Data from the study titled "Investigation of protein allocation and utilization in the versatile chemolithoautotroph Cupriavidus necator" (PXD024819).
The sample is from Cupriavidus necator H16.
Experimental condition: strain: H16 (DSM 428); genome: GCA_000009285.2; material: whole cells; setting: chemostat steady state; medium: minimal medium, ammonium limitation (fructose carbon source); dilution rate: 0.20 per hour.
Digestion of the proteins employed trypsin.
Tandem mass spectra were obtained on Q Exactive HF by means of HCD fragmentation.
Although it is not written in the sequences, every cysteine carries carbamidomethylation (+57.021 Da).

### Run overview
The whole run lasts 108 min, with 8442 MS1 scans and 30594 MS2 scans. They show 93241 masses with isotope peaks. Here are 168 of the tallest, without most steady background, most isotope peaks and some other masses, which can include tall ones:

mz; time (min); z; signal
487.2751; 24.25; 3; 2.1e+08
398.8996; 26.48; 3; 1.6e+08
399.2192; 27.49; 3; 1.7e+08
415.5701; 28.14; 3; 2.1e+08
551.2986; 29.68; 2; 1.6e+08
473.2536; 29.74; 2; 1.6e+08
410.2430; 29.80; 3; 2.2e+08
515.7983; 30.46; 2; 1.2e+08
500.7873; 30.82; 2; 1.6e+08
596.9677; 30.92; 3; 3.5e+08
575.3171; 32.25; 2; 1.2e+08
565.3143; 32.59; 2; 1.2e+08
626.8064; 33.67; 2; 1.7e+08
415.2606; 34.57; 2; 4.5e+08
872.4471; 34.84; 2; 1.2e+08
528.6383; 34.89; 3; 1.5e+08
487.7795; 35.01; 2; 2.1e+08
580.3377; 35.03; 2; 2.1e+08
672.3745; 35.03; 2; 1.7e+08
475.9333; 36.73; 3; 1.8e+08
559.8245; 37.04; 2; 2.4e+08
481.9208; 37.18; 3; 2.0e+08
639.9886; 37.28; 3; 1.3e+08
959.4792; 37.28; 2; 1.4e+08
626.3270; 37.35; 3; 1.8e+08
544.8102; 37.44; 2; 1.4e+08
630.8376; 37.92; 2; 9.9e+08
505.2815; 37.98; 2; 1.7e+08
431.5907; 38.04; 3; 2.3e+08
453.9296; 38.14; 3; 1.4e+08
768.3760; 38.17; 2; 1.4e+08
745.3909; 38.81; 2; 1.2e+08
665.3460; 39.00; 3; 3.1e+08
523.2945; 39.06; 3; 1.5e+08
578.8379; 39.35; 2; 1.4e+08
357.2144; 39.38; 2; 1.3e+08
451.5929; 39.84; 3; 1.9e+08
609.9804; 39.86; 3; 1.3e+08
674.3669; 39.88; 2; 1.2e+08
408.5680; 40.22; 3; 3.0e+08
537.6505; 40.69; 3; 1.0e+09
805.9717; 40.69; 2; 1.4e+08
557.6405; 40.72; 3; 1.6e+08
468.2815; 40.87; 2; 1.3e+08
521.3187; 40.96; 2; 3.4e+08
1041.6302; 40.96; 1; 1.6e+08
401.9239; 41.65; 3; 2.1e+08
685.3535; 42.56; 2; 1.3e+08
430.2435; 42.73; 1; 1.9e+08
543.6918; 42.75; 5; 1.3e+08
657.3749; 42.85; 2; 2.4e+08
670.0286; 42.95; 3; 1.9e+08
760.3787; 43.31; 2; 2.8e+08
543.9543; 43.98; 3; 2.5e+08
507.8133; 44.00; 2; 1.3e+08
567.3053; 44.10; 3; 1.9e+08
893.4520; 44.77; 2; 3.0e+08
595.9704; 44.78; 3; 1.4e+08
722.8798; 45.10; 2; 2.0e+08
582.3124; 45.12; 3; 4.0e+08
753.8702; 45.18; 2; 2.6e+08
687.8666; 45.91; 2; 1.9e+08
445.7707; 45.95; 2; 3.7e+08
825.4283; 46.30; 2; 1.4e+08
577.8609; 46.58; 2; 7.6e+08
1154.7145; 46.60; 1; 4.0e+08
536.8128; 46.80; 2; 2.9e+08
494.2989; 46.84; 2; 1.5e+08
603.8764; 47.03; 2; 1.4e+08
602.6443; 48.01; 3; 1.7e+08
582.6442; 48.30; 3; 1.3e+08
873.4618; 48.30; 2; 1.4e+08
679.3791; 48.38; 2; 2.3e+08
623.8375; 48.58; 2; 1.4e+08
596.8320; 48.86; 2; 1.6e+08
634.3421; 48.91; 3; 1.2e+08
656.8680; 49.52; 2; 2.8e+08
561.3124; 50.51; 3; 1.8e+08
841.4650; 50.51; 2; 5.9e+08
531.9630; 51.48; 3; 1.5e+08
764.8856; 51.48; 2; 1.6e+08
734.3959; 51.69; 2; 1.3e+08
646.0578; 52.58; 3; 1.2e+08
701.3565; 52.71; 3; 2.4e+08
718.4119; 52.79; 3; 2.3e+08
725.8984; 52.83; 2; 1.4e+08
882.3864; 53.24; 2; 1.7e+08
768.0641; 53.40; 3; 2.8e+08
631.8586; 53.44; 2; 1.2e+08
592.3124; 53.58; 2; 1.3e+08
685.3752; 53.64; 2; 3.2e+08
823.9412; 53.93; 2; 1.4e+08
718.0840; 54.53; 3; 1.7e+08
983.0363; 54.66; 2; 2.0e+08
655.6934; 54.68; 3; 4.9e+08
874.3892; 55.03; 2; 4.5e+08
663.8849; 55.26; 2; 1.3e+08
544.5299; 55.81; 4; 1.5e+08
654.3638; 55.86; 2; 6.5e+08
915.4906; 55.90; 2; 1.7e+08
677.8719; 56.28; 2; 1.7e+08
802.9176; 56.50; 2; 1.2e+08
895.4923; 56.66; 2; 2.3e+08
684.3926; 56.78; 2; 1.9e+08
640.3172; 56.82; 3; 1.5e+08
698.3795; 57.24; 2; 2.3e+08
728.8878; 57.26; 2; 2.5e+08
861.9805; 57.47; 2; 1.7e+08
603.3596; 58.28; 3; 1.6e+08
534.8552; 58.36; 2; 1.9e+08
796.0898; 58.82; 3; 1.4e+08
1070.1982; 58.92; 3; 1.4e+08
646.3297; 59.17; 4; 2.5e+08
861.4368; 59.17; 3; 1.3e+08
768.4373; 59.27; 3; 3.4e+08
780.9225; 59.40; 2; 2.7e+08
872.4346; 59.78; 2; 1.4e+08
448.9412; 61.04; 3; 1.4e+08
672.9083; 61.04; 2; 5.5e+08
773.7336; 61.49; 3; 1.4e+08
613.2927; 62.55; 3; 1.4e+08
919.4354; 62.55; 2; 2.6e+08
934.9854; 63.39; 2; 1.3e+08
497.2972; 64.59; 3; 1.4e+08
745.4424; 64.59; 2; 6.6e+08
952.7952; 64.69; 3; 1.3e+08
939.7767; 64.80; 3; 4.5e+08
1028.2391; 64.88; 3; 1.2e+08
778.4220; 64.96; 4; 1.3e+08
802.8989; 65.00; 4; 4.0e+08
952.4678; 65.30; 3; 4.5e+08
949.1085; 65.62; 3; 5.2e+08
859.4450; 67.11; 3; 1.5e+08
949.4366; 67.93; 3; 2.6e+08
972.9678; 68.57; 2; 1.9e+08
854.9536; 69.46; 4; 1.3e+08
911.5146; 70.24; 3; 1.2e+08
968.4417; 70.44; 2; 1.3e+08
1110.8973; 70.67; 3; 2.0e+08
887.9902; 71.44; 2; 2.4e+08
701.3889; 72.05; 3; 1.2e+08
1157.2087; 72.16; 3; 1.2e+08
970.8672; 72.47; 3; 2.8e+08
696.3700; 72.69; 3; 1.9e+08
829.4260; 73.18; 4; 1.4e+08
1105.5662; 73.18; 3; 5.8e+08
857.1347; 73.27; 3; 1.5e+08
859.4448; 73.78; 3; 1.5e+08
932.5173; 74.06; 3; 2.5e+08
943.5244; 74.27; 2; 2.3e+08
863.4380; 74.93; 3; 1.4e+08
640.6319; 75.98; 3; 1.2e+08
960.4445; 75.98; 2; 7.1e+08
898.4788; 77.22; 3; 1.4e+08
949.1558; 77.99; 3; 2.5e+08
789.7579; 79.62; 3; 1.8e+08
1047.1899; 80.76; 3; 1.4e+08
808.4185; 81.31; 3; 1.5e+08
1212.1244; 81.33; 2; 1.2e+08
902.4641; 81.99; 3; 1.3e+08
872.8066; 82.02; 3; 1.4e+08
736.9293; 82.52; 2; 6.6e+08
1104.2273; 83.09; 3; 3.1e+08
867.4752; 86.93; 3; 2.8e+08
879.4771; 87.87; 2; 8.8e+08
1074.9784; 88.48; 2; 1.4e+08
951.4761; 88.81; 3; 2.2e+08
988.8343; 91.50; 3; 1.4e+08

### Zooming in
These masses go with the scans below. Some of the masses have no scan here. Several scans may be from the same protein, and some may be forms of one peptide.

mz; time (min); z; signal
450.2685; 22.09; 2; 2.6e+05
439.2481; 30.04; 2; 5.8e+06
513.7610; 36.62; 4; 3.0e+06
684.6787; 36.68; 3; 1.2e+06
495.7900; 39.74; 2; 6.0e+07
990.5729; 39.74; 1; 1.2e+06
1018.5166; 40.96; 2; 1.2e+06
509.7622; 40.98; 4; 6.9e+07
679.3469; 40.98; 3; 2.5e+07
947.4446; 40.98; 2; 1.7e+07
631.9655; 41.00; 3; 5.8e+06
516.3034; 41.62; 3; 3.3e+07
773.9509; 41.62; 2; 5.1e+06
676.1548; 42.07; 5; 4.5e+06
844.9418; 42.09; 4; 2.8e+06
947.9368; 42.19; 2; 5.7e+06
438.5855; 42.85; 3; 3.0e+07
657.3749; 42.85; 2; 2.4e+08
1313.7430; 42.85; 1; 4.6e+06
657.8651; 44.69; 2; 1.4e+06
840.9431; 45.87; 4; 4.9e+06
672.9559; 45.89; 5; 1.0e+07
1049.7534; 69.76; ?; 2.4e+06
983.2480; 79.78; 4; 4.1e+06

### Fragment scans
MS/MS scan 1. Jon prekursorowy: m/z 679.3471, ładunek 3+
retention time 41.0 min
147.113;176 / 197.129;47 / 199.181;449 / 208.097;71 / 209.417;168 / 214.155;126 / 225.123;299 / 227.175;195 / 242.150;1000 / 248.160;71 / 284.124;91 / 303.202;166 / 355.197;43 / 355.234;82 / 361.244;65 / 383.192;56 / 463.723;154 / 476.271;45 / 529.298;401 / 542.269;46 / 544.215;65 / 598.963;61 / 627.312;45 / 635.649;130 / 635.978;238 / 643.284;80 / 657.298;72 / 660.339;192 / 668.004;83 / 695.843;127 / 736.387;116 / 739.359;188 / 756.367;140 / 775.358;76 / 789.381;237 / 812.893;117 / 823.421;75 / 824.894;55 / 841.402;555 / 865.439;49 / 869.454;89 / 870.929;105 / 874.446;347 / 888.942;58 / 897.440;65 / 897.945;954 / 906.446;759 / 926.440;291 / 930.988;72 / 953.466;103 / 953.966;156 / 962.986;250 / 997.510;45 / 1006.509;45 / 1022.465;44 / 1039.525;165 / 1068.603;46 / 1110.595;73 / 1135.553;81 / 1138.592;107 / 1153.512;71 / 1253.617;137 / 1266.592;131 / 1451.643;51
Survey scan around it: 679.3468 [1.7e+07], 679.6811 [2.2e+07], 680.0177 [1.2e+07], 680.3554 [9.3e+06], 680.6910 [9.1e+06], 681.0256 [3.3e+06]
Fragment matches: [(147.11, "y1+"), (303.20, "y3+"), (529.30, "y5+"), (660.34, "y6+"), (789.38, "y7+"), (926.44, "y8+"), (463.72, "y8++"), (1039.53, "y9+"), (1138.59, "y10+"), (1253.62, "y11+"), (627.31, "y11++"), (695.84, "y12++"), (739.36, "y13++"), (812.89, "y14++"), (841.40, "y15++"), (897.95, "y16++"), (598.96, "y16+++"), (242.15, "b2+"), (355.23, "b3+"), (997.51, "b9+"), (1110.60, "b10+"), (888.94, "y16-H2O++"), (953.47, "y17-NH3++"), (225.12, "b2-NH3+"), (214.16, "a2+"), (284.12, "int. PEG"), (383.19, "int. PEGV"), (953.97, "y17-NH3++ 13C")]
Possible identities:
- LQLGFSHDVIHEMPEGVK	near certain
Protein: Large ribosomal subunit protein uL6 (rplF, Q0K634)
Probable second peptide in the scan: ILAGDRVTLEM[Oxidation]SPYDLTK, 3+, precursor 680.02. Ions: b2+ 227.18, y2+ 248.16, y3+ 361.24, y4+ 476.27, y6+ 736.39, y7+ 823.42, b10+ 1068.60

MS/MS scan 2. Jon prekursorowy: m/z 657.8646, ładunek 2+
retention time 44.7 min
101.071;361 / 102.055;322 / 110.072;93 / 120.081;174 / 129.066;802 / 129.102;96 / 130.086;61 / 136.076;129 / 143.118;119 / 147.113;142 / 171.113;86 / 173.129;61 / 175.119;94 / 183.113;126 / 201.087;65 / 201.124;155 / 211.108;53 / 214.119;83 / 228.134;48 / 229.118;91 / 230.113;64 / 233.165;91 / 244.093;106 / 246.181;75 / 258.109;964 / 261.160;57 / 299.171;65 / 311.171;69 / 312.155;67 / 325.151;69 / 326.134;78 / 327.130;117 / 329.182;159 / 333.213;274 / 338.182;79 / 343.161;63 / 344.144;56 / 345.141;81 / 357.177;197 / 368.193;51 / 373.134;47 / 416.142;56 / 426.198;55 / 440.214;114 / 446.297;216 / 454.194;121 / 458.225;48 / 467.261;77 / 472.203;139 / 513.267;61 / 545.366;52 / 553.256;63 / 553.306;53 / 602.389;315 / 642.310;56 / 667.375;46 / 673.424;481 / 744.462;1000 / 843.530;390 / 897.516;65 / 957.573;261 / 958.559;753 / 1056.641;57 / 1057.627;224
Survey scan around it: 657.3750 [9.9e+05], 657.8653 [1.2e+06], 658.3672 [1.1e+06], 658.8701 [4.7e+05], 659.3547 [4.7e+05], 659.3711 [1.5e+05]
Fragment matches: [(147.11, "y1+"), (246.18, "y2+"), (333.21, "y3+"), (446.30, "y4+"), (545.37, "y5+"), (602.39, "y6+"), (673.42, "y7+"), (744.46, "y8+"), (843.53, "y9+"), (958.56, "y10+"), (1057.63, "y11+"), (129.07, "b2+"), (258.11, "b3+"), (357.18, "b4+"), (472.20, "b5+"), (642.31, "b7+"), (129.10, "y1-H2O+"), (130.09, "y1-NH3+"), (454.19, "b5-H2O+"), (553.26, "b6-H2O+"), (101.07, "a2+"), (230.11, "a3+"), (329.18, "a4+"), (143.12, "int. VA-CO"), (171.11, "int. VA"), (173.13, "int. LS-CO"), (183.11, "int. LS-H2O"), (201.09, "int. AE"), (201.12, "int. LS"), (211.11, "int. EV-H2O"), (228.13, "int. AGV"), (229.12, "int. EV"), (299.17, "int. VAAG"), (326.13, "int. EVN[Deamidated]-H2O"), (344.14, "int. EVN[Deamidated]"), (102.06, "immonium E")]
Possible identities:
- GAEVN[Deamidated]VAAGVLSVK	near certain
Protein: Large ribosomal subunit protein uL6 (rplF, Q0K634)

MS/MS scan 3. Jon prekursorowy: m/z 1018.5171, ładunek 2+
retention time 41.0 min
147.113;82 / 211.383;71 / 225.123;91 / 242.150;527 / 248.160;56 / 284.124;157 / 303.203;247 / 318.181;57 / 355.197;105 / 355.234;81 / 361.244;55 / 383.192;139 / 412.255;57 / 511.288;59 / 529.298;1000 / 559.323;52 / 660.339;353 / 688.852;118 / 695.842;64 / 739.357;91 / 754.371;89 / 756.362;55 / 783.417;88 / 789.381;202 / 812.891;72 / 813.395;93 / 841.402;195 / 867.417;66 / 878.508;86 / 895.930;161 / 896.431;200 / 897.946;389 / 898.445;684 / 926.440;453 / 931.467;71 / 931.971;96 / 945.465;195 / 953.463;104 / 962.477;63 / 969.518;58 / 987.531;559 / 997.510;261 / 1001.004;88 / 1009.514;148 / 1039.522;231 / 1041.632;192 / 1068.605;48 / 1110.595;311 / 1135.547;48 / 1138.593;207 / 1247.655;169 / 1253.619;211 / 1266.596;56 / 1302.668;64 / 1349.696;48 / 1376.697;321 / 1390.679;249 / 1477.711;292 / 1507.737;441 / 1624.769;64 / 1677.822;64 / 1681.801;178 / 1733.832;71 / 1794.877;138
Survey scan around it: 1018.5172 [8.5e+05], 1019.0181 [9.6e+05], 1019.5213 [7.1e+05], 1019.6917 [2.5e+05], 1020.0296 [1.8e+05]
The same neutral mass as scan 1, at another charge and at about the same time. Shared peaks include that scan's y9+, y10+, y11+, y12++, y13++, y14++, y15++ and y16++.
Fragment matches: [(147.11, "y1+"), (303.20, "y3+"), (529.30, "y5+"), (660.34, "y6+"), (789.38, "y7+"), (926.44, "y8+"), (1039.52, "y9+"), (1138.59, "y10+"), (1253.62, "y11+"), (1390.68, "y12+"), (695.84, "y12++"), (1477.71, "y13+"), (739.36, "y13++"), (1624.77, "y14+"), (812.89, "y14++"), (1681.80, "y15+"), (841.40, "y15++"), (1794.88, "y16+"), (897.95, "y16++"), (242.15, "b2+"), (355.23, "b3+"), (412.26, "b4+"), (559.32, "b5+"), (783.42, "b7+"), (898.45, "b8+"), (997.51, "b9+"), (1110.60, "b10+"), (1247.66, "b11+"), (1376.70, "b12+"), (688.85, "b12++"), (1507.74, "b13+"), (754.37, "b13++"), (1733.83, "b15+"), (867.42, "b15++"), (895.93, "b16++"), (945.47, "b17++"), (511.29, "y5-H2O+"), (953.46, "y17-NH3++"), (225.12, "b2-NH3+"), (969.52, "a9+"), (1009.51, "precursor-H2O++"), (284.12, "int. PEG"), (318.18, "int. LGF"), (383.19, "int. PEGV"), (813.40, "y14++ 13C"), (896.43, "b16++ 13C")]
Possible identities:
- LQLGFSHDVIHEMPEGVK	near certain
Protein: Large ribosomal subunit protein uL6 (rplF, Q0K634)

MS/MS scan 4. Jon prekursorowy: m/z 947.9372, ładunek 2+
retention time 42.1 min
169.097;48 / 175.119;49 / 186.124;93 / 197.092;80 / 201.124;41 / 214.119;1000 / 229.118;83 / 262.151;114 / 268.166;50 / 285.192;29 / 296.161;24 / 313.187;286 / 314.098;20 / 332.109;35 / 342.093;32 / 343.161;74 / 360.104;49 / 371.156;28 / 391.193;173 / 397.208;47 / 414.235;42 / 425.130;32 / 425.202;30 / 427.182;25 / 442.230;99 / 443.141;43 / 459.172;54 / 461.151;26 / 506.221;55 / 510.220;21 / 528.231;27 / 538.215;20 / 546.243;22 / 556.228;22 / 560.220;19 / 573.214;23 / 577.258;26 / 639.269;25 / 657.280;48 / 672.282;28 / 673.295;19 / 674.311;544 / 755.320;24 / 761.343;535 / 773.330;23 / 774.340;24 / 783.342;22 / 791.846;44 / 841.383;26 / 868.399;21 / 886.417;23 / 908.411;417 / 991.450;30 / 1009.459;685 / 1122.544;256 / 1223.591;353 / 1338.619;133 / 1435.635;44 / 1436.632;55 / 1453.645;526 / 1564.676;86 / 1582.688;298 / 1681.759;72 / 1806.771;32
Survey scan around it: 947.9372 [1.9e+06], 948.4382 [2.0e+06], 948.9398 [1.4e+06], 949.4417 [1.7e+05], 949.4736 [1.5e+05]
Fragment matches: [(175.12, "y1+"), (262.15, "y2+"), (391.19, "y3+"), (506.22, "y4+"), (577.26, "y5+"), (674.31, "y6+"), (761.34, "y7+"), (908.41, "y8+"), (1009.46, "y9+"), (1122.54, "y10+"), (1223.59, "y11+"), (1338.62, "y12+"), (1453.65, "y13+"), (1582.69, "y14+"), (791.85, "y14++"), (1681.76, "y15+"), (841.38, "y15++"), (214.12, "b2+"), (313.19, "b3+"), (442.23, "b4+"), (672.28, "b6+"), (773.33, "b7+"), (886.42, "b8+"), (657.28, "y6-NH3+"), (991.45, "y9-H2O+"), (1435.64, "y13-H2O+"), (1564.68, "y14-H2O+"), (197.09, "b2-NH3+"), (296.16, "b3-NH3+"), (425.20, "b4-NH3+"), (755.32, "b7-H2O+"), (868.40, "b8-H2O+"), (186.12, "a2+"), (285.19, "a3+"), (414.24, "a4+"), (169.10, "int. PA"), (201.12, "int. VE-CO"), (229.12, "int. VE"), (314.10, "int. N[Deamidated]DT-H2O"), (332.11, "int. N[Deamidated]DT"), (342.09, "int. EN[Deamidated]D-H2O"), (343.16, "int. NVE"), (360.10, "int. EN[Deamidated]D"), (371.16, "int. SPAD"), (459.17, "int. VEN[Deamidated]D"), (461.15, "int. EN[Deamidated]DT"), (1436.63, "y13-H2O+ 13C")]
Possible identities:
- VNVEN[Deamidated]DTLTFSPADESR	near certain
Protein: Large ribosomal subunit protein uL6 (rplF, Q0K634)

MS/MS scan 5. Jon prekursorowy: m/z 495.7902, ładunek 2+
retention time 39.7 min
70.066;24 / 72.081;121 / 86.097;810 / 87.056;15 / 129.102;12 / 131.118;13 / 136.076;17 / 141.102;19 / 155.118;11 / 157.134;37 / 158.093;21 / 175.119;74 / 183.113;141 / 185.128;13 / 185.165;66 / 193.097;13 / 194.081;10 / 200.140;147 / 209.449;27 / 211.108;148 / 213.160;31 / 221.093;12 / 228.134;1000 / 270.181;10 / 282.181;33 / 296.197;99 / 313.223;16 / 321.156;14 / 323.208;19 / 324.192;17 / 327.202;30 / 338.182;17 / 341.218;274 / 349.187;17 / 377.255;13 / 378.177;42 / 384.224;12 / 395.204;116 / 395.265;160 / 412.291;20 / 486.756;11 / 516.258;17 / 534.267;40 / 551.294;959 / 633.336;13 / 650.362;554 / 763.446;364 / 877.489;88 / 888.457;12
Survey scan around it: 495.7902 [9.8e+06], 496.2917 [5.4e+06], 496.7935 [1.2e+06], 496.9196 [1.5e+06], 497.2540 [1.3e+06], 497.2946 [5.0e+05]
Fragment matches: [(175.12, "y1+"), (338.18, "y2+"), (395.20, "y3+"), (551.29, "y5+"), (650.36, "y6+"), (763.45, "y7+"), (877.49, "y8+"), (228.13, "b2+"), (341.22, "b3+"), (158.09, "y1-NH3+"), (321.16, "y2-NH3+"), (378.18, "y3-NH3+"), (534.27, "y5-NH3+"), (633.34, "y6-NH3+"), (211.11, "b2-NH3+"), (323.21, "b3-H2O+"), (324.19, "b3-NH3+"), (200.14, "a2+"), (313.22, "a3+"), (185.17, "int. LV-CO"), (193.10, "int. GY-CO"), (213.16, "int. LV"), (221.09, "int. GY"), (270.18, "int. LVG"), (327.20, "int. NLV"), (384.22, "int. NLVG"), (72.08, "immonium V"), (86.10, "immonium L/I"), (87.06, "immonium N"), (136.08, "immonium Y")]
Possible identities:
- LNLVGVGYR	near certain
Protein: Large ribosomal subunit protein uL6 (rplF, Q0K634)

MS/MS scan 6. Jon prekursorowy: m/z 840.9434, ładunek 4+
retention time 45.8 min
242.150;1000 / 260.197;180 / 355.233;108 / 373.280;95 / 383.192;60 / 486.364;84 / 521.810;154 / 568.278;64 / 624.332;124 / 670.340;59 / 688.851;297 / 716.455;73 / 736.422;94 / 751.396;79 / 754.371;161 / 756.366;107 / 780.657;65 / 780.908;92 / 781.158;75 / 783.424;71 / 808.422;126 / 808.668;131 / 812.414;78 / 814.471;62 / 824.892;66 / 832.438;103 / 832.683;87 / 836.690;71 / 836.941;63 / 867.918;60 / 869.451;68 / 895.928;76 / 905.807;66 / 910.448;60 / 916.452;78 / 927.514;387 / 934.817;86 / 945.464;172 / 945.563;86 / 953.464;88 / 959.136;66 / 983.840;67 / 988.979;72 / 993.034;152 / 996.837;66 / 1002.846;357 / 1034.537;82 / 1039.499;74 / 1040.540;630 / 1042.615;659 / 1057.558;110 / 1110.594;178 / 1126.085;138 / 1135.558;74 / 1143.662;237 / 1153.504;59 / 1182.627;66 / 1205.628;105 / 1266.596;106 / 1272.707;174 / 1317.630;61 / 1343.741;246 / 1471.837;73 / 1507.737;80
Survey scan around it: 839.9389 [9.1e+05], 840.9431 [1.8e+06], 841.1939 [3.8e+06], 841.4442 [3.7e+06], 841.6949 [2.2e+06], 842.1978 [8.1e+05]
Against scan 3, this peptide measures about 1324.72 Da heavier. Shared peaks include scan 3's b2+, b3+, b10+, b12++, b13+, b13++, b16++ and b17++. Shifted by that mass: that scan's y1+ to 1471.84 (y13+ here).
Fragment matches: [(260.20, "y2+"), (373.28, "y3+"), (486.36, "y4+"), (716.46, "y6+"), (945.56, "y8+"), (1042.62, "y9+"), (521.81, "y9++"), (1143.66, "y10+"), (1272.71, "y11+"), (1343.74, "y12+"), (1471.84, "y13+"), (736.42, "y13++"), (814.47, "y15++"), (927.51, "y17++"), (993.03, "y18++"), (1057.56, "y19++"), (1126.09, "y20++"), (1182.63, "y21++"), (905.81, "y24+++"), (934.82, "y25+++"), (983.84, "y26+++"), (1002.85, "y27+++"), (1040.54, "y28+++"), (780.66, "y28++++"), (242.15, "b2+"), (355.23, "b3+"), (1110.59, "b10+"), (624.33, "b11++"), (688.85, "b12++"), (1507.74, "b13+"), (754.37, "b13++"), (895.93, "b16++"), (945.46, "b17++"), (959.14, "b26+++"), (996.84, "b27+++"), (836.69, "precursor-NH3++++"), (383.19, "int. PEGV"), (670.34, "int. PTQTEI"), (780.91, "y28++++ 13C"), (781.16, "y28++++ 13C2"), (836.94, "precursor-NH3++++ 13C")]
Possible identities:
- LQLGFSHDVIHEMPEGVKAETPTQTEIIIK	near certain
Protein: Large ribosomal subunit protein uL6 (rplF, Q0K634)

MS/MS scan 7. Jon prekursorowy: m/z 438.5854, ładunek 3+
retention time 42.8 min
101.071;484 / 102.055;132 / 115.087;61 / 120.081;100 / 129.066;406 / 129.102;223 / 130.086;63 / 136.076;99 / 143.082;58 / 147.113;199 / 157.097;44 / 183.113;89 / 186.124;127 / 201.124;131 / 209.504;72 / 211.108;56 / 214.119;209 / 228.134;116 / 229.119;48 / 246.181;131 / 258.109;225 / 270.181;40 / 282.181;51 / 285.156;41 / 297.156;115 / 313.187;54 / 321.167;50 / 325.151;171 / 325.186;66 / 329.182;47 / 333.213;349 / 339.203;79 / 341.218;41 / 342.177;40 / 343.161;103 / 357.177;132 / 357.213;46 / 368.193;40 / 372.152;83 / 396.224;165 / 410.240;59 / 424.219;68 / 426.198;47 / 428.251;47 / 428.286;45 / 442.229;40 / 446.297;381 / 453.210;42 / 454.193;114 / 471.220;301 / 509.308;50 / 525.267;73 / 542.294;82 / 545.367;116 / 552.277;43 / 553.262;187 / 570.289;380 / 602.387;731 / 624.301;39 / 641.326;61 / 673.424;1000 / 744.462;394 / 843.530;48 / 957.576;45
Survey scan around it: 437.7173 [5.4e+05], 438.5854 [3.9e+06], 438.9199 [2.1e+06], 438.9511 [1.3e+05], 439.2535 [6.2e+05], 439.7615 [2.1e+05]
Compared with scan 2, this peptide measures about 0.98 Da lighter. The peaks in common include that scan's y2+, y3+, y4+, y5+, y6+, y7+, y8+ and y9+. Shifted by that mass: that scan's b5+ to 471.22, b7+ to 641.33, y10+ to 957.58.
Fragment matches: [(147.11, "y1+"), (246.18, "y2+"), (333.21, "y3+"), (446.30, "y4+"), (545.37, "y5+"), (602.39, "y6+"), (673.42, "y7+"), (744.46, "y8+"), (843.53, "y9+"), (957.58, "y10+"), (129.07, "b2+"), (258.11, "b3+"), (357.18, "b4+"), (471.22, "b5+"), (570.29, "b6+"), (641.33, "b7+"), (129.10, "y1-H2O+"), (130.09, "y1-NH3+"), (428.29, "y4-H2O+"), (453.21, "b5-H2O+"), (454.19, "b5-NH3+"), (552.28, "b6-H2O+"), (553.26, "b6-NH3+"), (624.30, "b7-NH3+"), (101.07, "a2+"), (329.18, "a4+"), (542.29, "a6+"), (115.09, "int. AA-CO"), (143.08, "int. AA"), (157.10, "int. GV"), (183.11, "int. LS-H2O"), (186.12, "int. VN-CO"), (201.12, "int. LS"), (211.11, "int. EV-H2O"), (214.12, "int. VN"), (228.13, "int. AGV"), (229.12, "int. EV"), (270.18, "int. GVL"), (285.16, "int. NVA"), (313.19, "int. VNV"), (325.15, "int. EVN-H2O"), (341.22, "int. AGVL"), (343.16, "int. EVN"), (357.21, "int. GVLS"), (442.23, "int. EVNV"), (102.06, "immonium E")]
Possible identities:
- GAEVNVAAGVLSVK	near certain
Protein: Large ribosomal subunit protein uL6 (rplF, Q0K634)

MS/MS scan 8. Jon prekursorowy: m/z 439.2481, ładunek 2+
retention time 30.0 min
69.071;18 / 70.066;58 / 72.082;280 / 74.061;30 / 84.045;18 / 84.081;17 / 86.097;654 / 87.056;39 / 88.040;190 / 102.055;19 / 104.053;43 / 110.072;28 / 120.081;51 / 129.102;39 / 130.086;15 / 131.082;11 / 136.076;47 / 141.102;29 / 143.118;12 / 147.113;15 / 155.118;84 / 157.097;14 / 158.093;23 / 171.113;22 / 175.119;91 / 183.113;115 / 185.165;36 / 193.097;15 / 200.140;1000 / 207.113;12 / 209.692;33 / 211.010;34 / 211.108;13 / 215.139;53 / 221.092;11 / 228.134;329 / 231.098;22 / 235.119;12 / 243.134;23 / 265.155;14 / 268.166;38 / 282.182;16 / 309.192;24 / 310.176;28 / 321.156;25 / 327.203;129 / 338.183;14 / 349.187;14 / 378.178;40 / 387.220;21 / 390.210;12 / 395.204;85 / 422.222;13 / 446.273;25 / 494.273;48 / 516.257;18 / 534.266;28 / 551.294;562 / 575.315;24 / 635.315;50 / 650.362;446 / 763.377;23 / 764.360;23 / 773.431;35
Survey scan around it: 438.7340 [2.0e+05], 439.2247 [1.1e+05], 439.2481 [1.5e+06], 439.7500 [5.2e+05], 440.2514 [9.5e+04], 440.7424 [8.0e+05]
Relative to scan 5, the neutral mass is about 113.08 Da lighter. The peaks in common include scan 5's y1+, y2+, y3+, y5+ and y6+. Moved by the same mass: scan 5's b3+ to 228.13 (b2+ here).
Fragment matches: [(175.12, "y1+"), (338.18, "y2+"), (395.20, "y3+"), (494.27, "y4+"), (551.29, "y5+"), (650.36, "y6+"), (228.13, "b2+"), (327.20, "b3+"), (158.09, "y1-NH3+"), (321.16, "y2-NH3+"), (378.18, "y3-NH3+"), (534.27, "y5-NH3+"), (211.11, "b2-NH3+"), (309.19, "b3-H2O+"), (310.18, "b3-NH3+"), (87.06, "a1+"), (200.14, "a2+"), (129.10, "int. VG-CO"), (157.10, "int. VG"), (193.10, "int. GY-CO"), (221.09, "int. GY"), (72.08, "immonium V"), (86.10, "immonium L/I"), (136.08, "immonium Y")]
Possible identities:
- NLVGVGYR	near certain
Protein: Large ribosomal subunit protein uL6 (rplF, Q0K634)

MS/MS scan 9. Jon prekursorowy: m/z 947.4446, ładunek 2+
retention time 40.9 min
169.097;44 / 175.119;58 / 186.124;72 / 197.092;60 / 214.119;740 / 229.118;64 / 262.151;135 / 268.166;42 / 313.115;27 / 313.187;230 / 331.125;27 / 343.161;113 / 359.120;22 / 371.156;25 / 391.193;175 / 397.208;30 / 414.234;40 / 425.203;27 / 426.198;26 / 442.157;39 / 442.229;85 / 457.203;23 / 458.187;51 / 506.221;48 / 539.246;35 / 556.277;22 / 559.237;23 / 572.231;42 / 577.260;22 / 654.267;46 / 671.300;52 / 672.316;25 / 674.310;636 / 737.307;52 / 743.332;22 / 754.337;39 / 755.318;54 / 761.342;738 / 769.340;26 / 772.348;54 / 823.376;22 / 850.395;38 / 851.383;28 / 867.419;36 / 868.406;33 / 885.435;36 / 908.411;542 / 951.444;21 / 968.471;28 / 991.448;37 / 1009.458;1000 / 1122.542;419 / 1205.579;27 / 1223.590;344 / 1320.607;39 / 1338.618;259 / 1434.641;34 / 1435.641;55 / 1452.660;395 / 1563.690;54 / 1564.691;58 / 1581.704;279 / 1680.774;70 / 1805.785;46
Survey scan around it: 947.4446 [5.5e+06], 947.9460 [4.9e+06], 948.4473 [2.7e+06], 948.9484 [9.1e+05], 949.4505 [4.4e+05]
Compared with scan 4, the neutral mass is about 0.99 Da lighter. The peaks in common include that scan's y5+, y6+, y7+, y8+, y9+, y10+, y11+ and y12+. Shifted by that mass: that scan's b6+ to 671.30, b7+ to 772.35, b8+ to 885.44, y13+ to 1452.66, y14+ to 1581.70.
Fragment matches: [(175.12, "y1+"), (262.15, "y2+"), (391.19, "y3+"), (506.22, "y4+"), (577.26, "y5+"), (674.31, "y6+"), (761.34, "y7+"), (908.41, "y8+"), (1009.46, "y9+"), (1122.54, "y10+"), (1223.59, "y11+"), (1338.62, "y12+"), (1452.66, "y13+"), (1581.70, "y14+"), (1680.77, "y15+"), (214.12, "b2+"), (313.19, "b3+"), (442.23, "b4+"), (556.28, "b5+"), (671.30, "b6+"), (772.35, "b7+"), (885.44, "b8+"), (743.33, "y7-H2O+"), (991.45, "y9-H2O+"), (1205.58, "y11-H2O+"), (1320.61, "y12-H2O+"), (1434.64, "y13-H2O+"), (1435.64, "y13-NH3+"), (1563.69, "y14-H2O+"), (1564.69, "y14-NH3+"), (197.09, "b2-NH3+"), (425.20, "b4-NH3+"), (539.25, "b5-NH3+"), (654.27, "b6-NH3+"), (754.34, "b7-H2O+"), (755.32, "b7-NH3+"), (867.42, "b8-H2O+"), (868.41, "b8-NH3+"), (968.47, "b9-H2O+"), (186.12, "a2+"), (414.23, "a4+"), (169.10, "int. PA"), (229.12, "int. VE"), (313.12, "int. NDT-H2O"), (331.13, "int. NDT"), (343.16, "int. NVE"), (359.12, "int. END"), (371.16, "int. SPAD"), (457.20, "int. NVEN"), (458.19, "int. VEND")]
Possible identities:
- VNVENDTLTFSPADESR	near certain
Protein: Large ribosomal subunit protein uL6 (rplF, Q0K634)

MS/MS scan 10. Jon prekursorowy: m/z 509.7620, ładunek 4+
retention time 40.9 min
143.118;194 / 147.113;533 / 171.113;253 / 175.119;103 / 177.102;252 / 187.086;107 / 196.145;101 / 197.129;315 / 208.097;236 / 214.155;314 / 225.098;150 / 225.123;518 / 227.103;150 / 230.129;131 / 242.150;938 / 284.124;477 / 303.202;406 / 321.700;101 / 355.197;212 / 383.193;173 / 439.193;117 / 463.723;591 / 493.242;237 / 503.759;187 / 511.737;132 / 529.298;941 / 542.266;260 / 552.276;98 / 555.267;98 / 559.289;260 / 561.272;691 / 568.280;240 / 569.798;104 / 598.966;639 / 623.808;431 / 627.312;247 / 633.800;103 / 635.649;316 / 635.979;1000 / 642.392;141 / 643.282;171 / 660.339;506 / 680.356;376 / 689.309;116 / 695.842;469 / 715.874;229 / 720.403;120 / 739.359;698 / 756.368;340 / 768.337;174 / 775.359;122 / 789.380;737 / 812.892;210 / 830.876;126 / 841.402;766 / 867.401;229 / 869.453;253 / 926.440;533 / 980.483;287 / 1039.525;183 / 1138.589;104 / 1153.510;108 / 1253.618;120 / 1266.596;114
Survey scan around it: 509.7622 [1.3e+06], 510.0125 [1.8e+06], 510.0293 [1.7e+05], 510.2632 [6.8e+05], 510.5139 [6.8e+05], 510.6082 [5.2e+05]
Same neutral mass as scan 1, in a different charge state and at about the same time. Recurring here: scan 1's y10+, y11+, y11++, y12++, y13++, y14++, y15++ and y16+++.
Fragment matches: [(147.11, "y1+"), (303.20, "y3+"), (529.30, "y5+"), (660.34, "y6+"), (789.38, "y7+"), (926.44, "y8+"), (463.72, "y8++"), (1039.53, "y9+"), (1138.59, "y10+"), (569.80, "y10++"), (1253.62, "y11+"), (627.31, "y11++"), (695.84, "y12++"), (739.36, "y13++"), (493.24, "y13+++"), (812.89, "y14++"), (542.27, "y14+++"), (841.40, "y15++"), (561.27, "y15+++"), (598.97, "y16+++"), (242.15, "b2+"), (225.12, "b2-NH3+"), (980.48, "b9-NH3+"), (214.16, "a2+"), (143.12, "int. LG-CO"), (171.11, "int. LG"), (225.10, "int. SH"), (227.10, "int. PE"), (284.12, "int. PEG"), (383.19, "int. PEGV"), (439.19, "int. SHDV")]
Possible identities:
- LQLGFSHDVIHEMPEGVK	near certain
Protein: Large ribosomal subunit protein uL6 (rplF, Q0K634)

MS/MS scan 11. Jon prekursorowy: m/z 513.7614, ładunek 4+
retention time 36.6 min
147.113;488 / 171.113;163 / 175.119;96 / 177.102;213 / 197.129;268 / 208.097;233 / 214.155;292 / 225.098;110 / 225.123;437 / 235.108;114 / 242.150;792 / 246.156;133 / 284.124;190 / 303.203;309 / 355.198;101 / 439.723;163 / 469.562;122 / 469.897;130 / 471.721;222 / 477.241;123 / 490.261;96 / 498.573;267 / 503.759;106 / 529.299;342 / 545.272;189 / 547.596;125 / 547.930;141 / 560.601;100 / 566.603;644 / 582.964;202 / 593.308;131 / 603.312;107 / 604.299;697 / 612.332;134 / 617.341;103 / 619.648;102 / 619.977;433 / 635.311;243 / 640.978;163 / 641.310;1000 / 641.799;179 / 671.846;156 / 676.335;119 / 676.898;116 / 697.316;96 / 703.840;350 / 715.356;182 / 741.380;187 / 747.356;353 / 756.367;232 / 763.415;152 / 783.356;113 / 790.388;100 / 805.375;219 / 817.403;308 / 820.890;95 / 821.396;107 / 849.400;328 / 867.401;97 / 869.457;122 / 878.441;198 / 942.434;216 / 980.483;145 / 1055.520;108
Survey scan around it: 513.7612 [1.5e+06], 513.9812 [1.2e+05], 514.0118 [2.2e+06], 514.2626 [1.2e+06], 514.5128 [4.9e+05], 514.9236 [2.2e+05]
Compared with scan 3, the neutral mass is about 16.00 Da heavier. Shared peaks include that scan's b2+, y1+, y3+ and y5+. Moved by the same mass, divided by the ion's charge: that scan's y6+ to 676.34, y7+ to 805.38, y8+ to 942.43, y9+ to 1055.52, y12++ to 703.84.
Fragment matches: [(147.11, "y1+"), (303.20, "y3+"), (529.30, "y5+"), (676.34, "y6+"), (805.38, "y7+"), (942.43, "y8+"), (471.72, "y8++"), (1055.52, "y9+"), (635.31, "y11++"), (703.84, "y12++"), (469.56, "y12+++"), (747.36, "y13++"), (498.57, "y13+++"), (820.89, "y14++"), (547.60, "y14+++"), (849.40, "y15++"), (566.60, "y15+++"), (604.30, "y16+++"), (242.15, "b2+"), (612.33, "y6-CH4SO+"), (741.38, "y7-CH4SO+"), (878.44, "y8-CH4SO+"), (439.72, "y8-CH4SO++"), (603.31, "y11-CH4SO++"), (715.36, "y13-CH4SO++"), (817.40, "y15-CH4SO++"), (225.12, "b2-NH3+"), (980.48, "b9-NH3+"), (214.16, "a2+"), (171.11, "int. LG"), (225.10, "int. SH"), (235.11, "int. FS"), (284.12, "int. PEG"), (469.90, "y12+++ 13C"), (547.93, "y14+++ 13C"), (821.40, "y14++ 13C")]
Possible identities:
- LQLGFSHDVIHEM[Oxidation]PEGVK	near certain
Protein: Large ribosomal subunit protein uL6 (rplF, Q0K634)

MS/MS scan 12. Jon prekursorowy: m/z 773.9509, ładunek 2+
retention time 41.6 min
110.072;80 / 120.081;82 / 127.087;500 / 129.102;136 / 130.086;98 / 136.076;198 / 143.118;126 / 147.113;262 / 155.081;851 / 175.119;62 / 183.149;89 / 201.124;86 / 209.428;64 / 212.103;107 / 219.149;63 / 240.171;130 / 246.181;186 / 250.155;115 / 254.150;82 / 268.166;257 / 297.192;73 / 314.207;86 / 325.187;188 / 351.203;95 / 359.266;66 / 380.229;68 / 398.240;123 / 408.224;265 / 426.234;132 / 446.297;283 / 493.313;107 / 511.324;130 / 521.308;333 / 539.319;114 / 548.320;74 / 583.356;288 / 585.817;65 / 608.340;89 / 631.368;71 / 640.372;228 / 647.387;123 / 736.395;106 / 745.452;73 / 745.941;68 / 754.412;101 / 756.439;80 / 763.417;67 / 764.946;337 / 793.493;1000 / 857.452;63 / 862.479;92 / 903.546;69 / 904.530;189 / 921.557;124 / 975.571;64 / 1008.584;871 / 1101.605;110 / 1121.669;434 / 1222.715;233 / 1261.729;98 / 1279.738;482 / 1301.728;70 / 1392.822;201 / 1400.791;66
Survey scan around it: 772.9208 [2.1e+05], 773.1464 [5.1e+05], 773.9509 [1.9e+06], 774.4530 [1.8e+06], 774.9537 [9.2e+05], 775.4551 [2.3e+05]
Fragment matches: [(147.11, "y1+"), (246.18, "y2+"), (359.27, "y3+"), (446.30, "y4+"), (583.36, "y5+"), (793.49, "y7+"), (921.56, "y8+"), (1008.58, "y9+"), (1121.67, "y10+"), (1222.72, "y11+"), (1279.74, "y12+"), (640.37, "y12++"), (1392.82, "y13+"), (155.08, "b2+"), (268.17, "b3+"), (325.19, "b4+"), (426.23, "b5+"), (539.32, "b6+"), (754.41, "b8+"), (1101.61, "b11+"), (1301.73, "b13+"), (1400.79, "b14+"), (129.10, "y1-H2O+"), (130.09, "y1-NH3+"), (903.55, "y8-H2O+"), (904.53, "y8-NH3+"), (1261.73, "y12-H2O+"), (631.37, "y12-H2O++"), (250.16, "b3-H2O+"), (408.22, "b5-H2O+"), (521.31, "b6-H2O+"), (608.34, "b7-H2O+"), (736.40, "b8-H2O+"), (585.82, "b12-H2O++"), (127.09, "a2+"), (240.17, "a3+"), (297.19, "a4+"), (398.24, "a5+"), (511.32, "a6+"), (764.95, "precursor-H2O++"), (201.12, "int. LS"), (548.32, "int. PIHSL"), (647.39, "int. PIHSLV"), (110.07, "immonium H")]
Possible identities:
- GPLGTLSQPIHSLVK	near certain
Protein: Large ribosomal subunit protein uL6 (rplF, Q0K634)

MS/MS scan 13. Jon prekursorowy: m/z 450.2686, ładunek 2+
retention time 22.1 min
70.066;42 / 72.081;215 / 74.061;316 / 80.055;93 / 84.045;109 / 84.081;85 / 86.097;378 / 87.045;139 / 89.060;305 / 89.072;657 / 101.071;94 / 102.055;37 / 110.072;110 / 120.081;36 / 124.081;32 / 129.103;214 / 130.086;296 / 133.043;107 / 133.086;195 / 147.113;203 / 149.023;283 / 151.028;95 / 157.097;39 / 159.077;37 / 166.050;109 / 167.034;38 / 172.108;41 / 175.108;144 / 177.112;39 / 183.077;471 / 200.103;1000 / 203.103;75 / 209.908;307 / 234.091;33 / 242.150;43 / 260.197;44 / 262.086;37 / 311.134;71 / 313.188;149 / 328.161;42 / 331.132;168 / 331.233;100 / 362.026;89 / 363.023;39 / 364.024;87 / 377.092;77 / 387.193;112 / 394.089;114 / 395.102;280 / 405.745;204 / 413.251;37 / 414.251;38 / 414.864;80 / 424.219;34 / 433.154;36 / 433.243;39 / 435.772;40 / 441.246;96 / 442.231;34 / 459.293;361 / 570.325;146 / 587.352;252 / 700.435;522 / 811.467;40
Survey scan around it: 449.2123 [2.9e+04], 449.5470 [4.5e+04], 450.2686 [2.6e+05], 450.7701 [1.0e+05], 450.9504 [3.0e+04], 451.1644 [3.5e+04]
Fragment matches: [(147.11, "y1+"), (260.20, "y2+"), (331.23, "y3+"), (459.29, "y5+"), (587.35, "y6+"), (700.44, "y7+"), (200.10, "b2+"), (313.19, "b3+"), (441.25, "b4+"), (129.10, "y1-H2O+"), (130.09, "y1-NH3+"), (570.33, "y6-NH3+"), (811.47, "y8-NH3+"), (183.08, "b2-NH3+"), (424.22, "b4-NH3+"), (172.11, "a2+"), (413.25, "a4+"), (242.15, "int. QL"), (328.16, "int. QGAA"), (84.05, "immonium Q-NH3"), (84.08, "immonium K-NH3"), (86.10, "immonium L/I"), (101.07, "immonium Q")]
Possible identities:
- AQLQGAALK	near certain
Protein: Large ribosomal subunit protein uL6 (rplF, Q0K634)

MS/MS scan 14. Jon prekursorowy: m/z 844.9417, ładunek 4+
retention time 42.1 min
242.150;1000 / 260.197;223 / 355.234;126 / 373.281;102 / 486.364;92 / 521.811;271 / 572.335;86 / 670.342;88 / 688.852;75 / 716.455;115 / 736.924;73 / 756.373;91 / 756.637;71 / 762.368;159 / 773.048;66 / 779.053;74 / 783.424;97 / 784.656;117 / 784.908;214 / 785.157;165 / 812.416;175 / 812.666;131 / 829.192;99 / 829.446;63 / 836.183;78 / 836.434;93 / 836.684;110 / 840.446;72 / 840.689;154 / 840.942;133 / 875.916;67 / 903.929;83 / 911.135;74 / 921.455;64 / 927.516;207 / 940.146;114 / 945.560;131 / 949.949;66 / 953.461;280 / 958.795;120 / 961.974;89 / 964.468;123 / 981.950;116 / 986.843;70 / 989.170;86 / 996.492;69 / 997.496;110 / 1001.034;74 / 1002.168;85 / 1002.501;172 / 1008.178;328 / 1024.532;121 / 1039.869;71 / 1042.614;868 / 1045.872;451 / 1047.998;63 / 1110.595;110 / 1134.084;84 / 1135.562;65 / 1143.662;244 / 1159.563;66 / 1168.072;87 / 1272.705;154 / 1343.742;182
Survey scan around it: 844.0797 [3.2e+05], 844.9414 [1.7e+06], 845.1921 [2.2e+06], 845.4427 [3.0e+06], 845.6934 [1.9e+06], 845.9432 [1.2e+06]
Relative to scan 6, this peptide measures about 15.99 Da heavier. The peaks in common include that scan's y6+, y8+, y9+, y9++, y10+, y11+, y12+ and y17++. Shifted by that mass, divided by the ion's charge: scan 6's b13++ to 762.37, b16++ to 903.93, b17++ to 953.46, b26+++ to 964.47, b27+++ to 1002.17.
Fragment matches: [(260.20, "y2+"), (373.28, "y3+"), (486.36, "y4+"), (716.46, "y6+"), (945.56, "y8+"), (1042.61, "y9+"), (521.81, "y9++"), (1143.66, "y10+"), (572.34, "y10++"), (1272.71, "y11+"), (1343.74, "y12+"), (927.52, "y17++"), (1001.03, "y18++"), (1134.08, "y20++"), (911.14, "y24+++"), (940.15, "y25+++"), (989.17, "y26+++"), (1008.18, "y27+++"), (1045.87, "y28+++"), (784.66, "y28++++"), (242.15, "b2+"), (355.23, "b3+"), (1110.60, "b10+"), (688.85, "b12++"), (762.37, "b13++"), (903.93, "b16++"), (953.46, "b17++"), (1168.07, "b21++"), (779.05, "b21+++"), (921.46, "b25+++"), (964.47, "b26+++"), (1002.17, "b27+++"), (1159.56, "b21-NH3++"), (840.45, "precursor-H2O++++"), (840.69, "precursor-NH3++++"), (670.34, "int. PTQTEI"), (784.91, "y28++++ 13C"), (785.16, "y28++++ 13C2"), (840.94, "precursor-NH3++++ 13C"), (1002.50, "b27+++ 13C")]
Possible identities:
- LQLGFSHDVIHEM[Oxidation]PEGVKAETPTQTEIIIK	near certain
Protein: Large ribosomal subunit protein uL6 (rplF, Q0K634)

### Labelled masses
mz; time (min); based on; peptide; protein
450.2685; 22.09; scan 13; AQLQGAALK; rplF
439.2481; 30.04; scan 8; NLVGVGYR; rplF
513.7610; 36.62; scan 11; LQLGFSHDVIHEM[Oxidation]PEGVK; rplF
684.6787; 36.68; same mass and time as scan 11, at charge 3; LQLGFSHDVIHEM[Oxidation]PEGVK; rplF
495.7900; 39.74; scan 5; LNLVGVGYR; rplF
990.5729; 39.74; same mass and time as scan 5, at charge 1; LNLVGVGYR; rplF
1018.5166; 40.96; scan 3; LQLGFSHDVIHEMPEGVK; rplF
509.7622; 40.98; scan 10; LQLGFSHDVIHEMPEGVK; rplF
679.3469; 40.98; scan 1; LQLGFSHDVIHEMPEGVK; rplF
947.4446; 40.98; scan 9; VNVENDTLTFSPADESR; rplF
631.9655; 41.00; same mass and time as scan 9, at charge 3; VNVENDTLTFSPADESR; rplF
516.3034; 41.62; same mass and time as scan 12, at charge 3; GPLGTLSQPIHSLVK; rplF
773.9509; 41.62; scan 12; GPLGTLSQPIHSLVK; rplF
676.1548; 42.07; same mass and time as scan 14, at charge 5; LQLGFSHDVIHEM[Oxidation]PEGVKAETPTQTEIIIK; rplF
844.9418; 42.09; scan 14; LQLGFSHDVIHEM[Oxidation]PEGVKAETPTQTEIIIK; rplF
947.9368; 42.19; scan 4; VNVEN[Deamidated]DTLTFSPADESR; rplF
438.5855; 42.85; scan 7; GAEVNVAAGVLSVK; rplF
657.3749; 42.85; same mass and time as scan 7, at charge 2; GAEVNVAAGVLSVK; rplF
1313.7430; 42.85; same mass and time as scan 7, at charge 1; GAEVNVAAGVLSVK; rplF
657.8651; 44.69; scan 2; GAEVN[Deamidated]VAAGVLSVK; rplF
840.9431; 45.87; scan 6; LQLGFSHDVIHEMPEGVKAETPTQTEIIIK; rplF
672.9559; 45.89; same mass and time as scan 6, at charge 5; LQLGFSHDVIHEMPEGVKAETPTQTEIIIK; rplF
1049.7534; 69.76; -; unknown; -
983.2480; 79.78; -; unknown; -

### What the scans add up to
- Scans 1, 2, 3, 4, 5, 6, 7, 8, 9, 10, 11, 12, 13 and 14: 8 peptides of Large ribosomal subunit protein uL6 (rplF, Q0K634). These scans cover residues 14-59 and 87-134 of its 177 residues.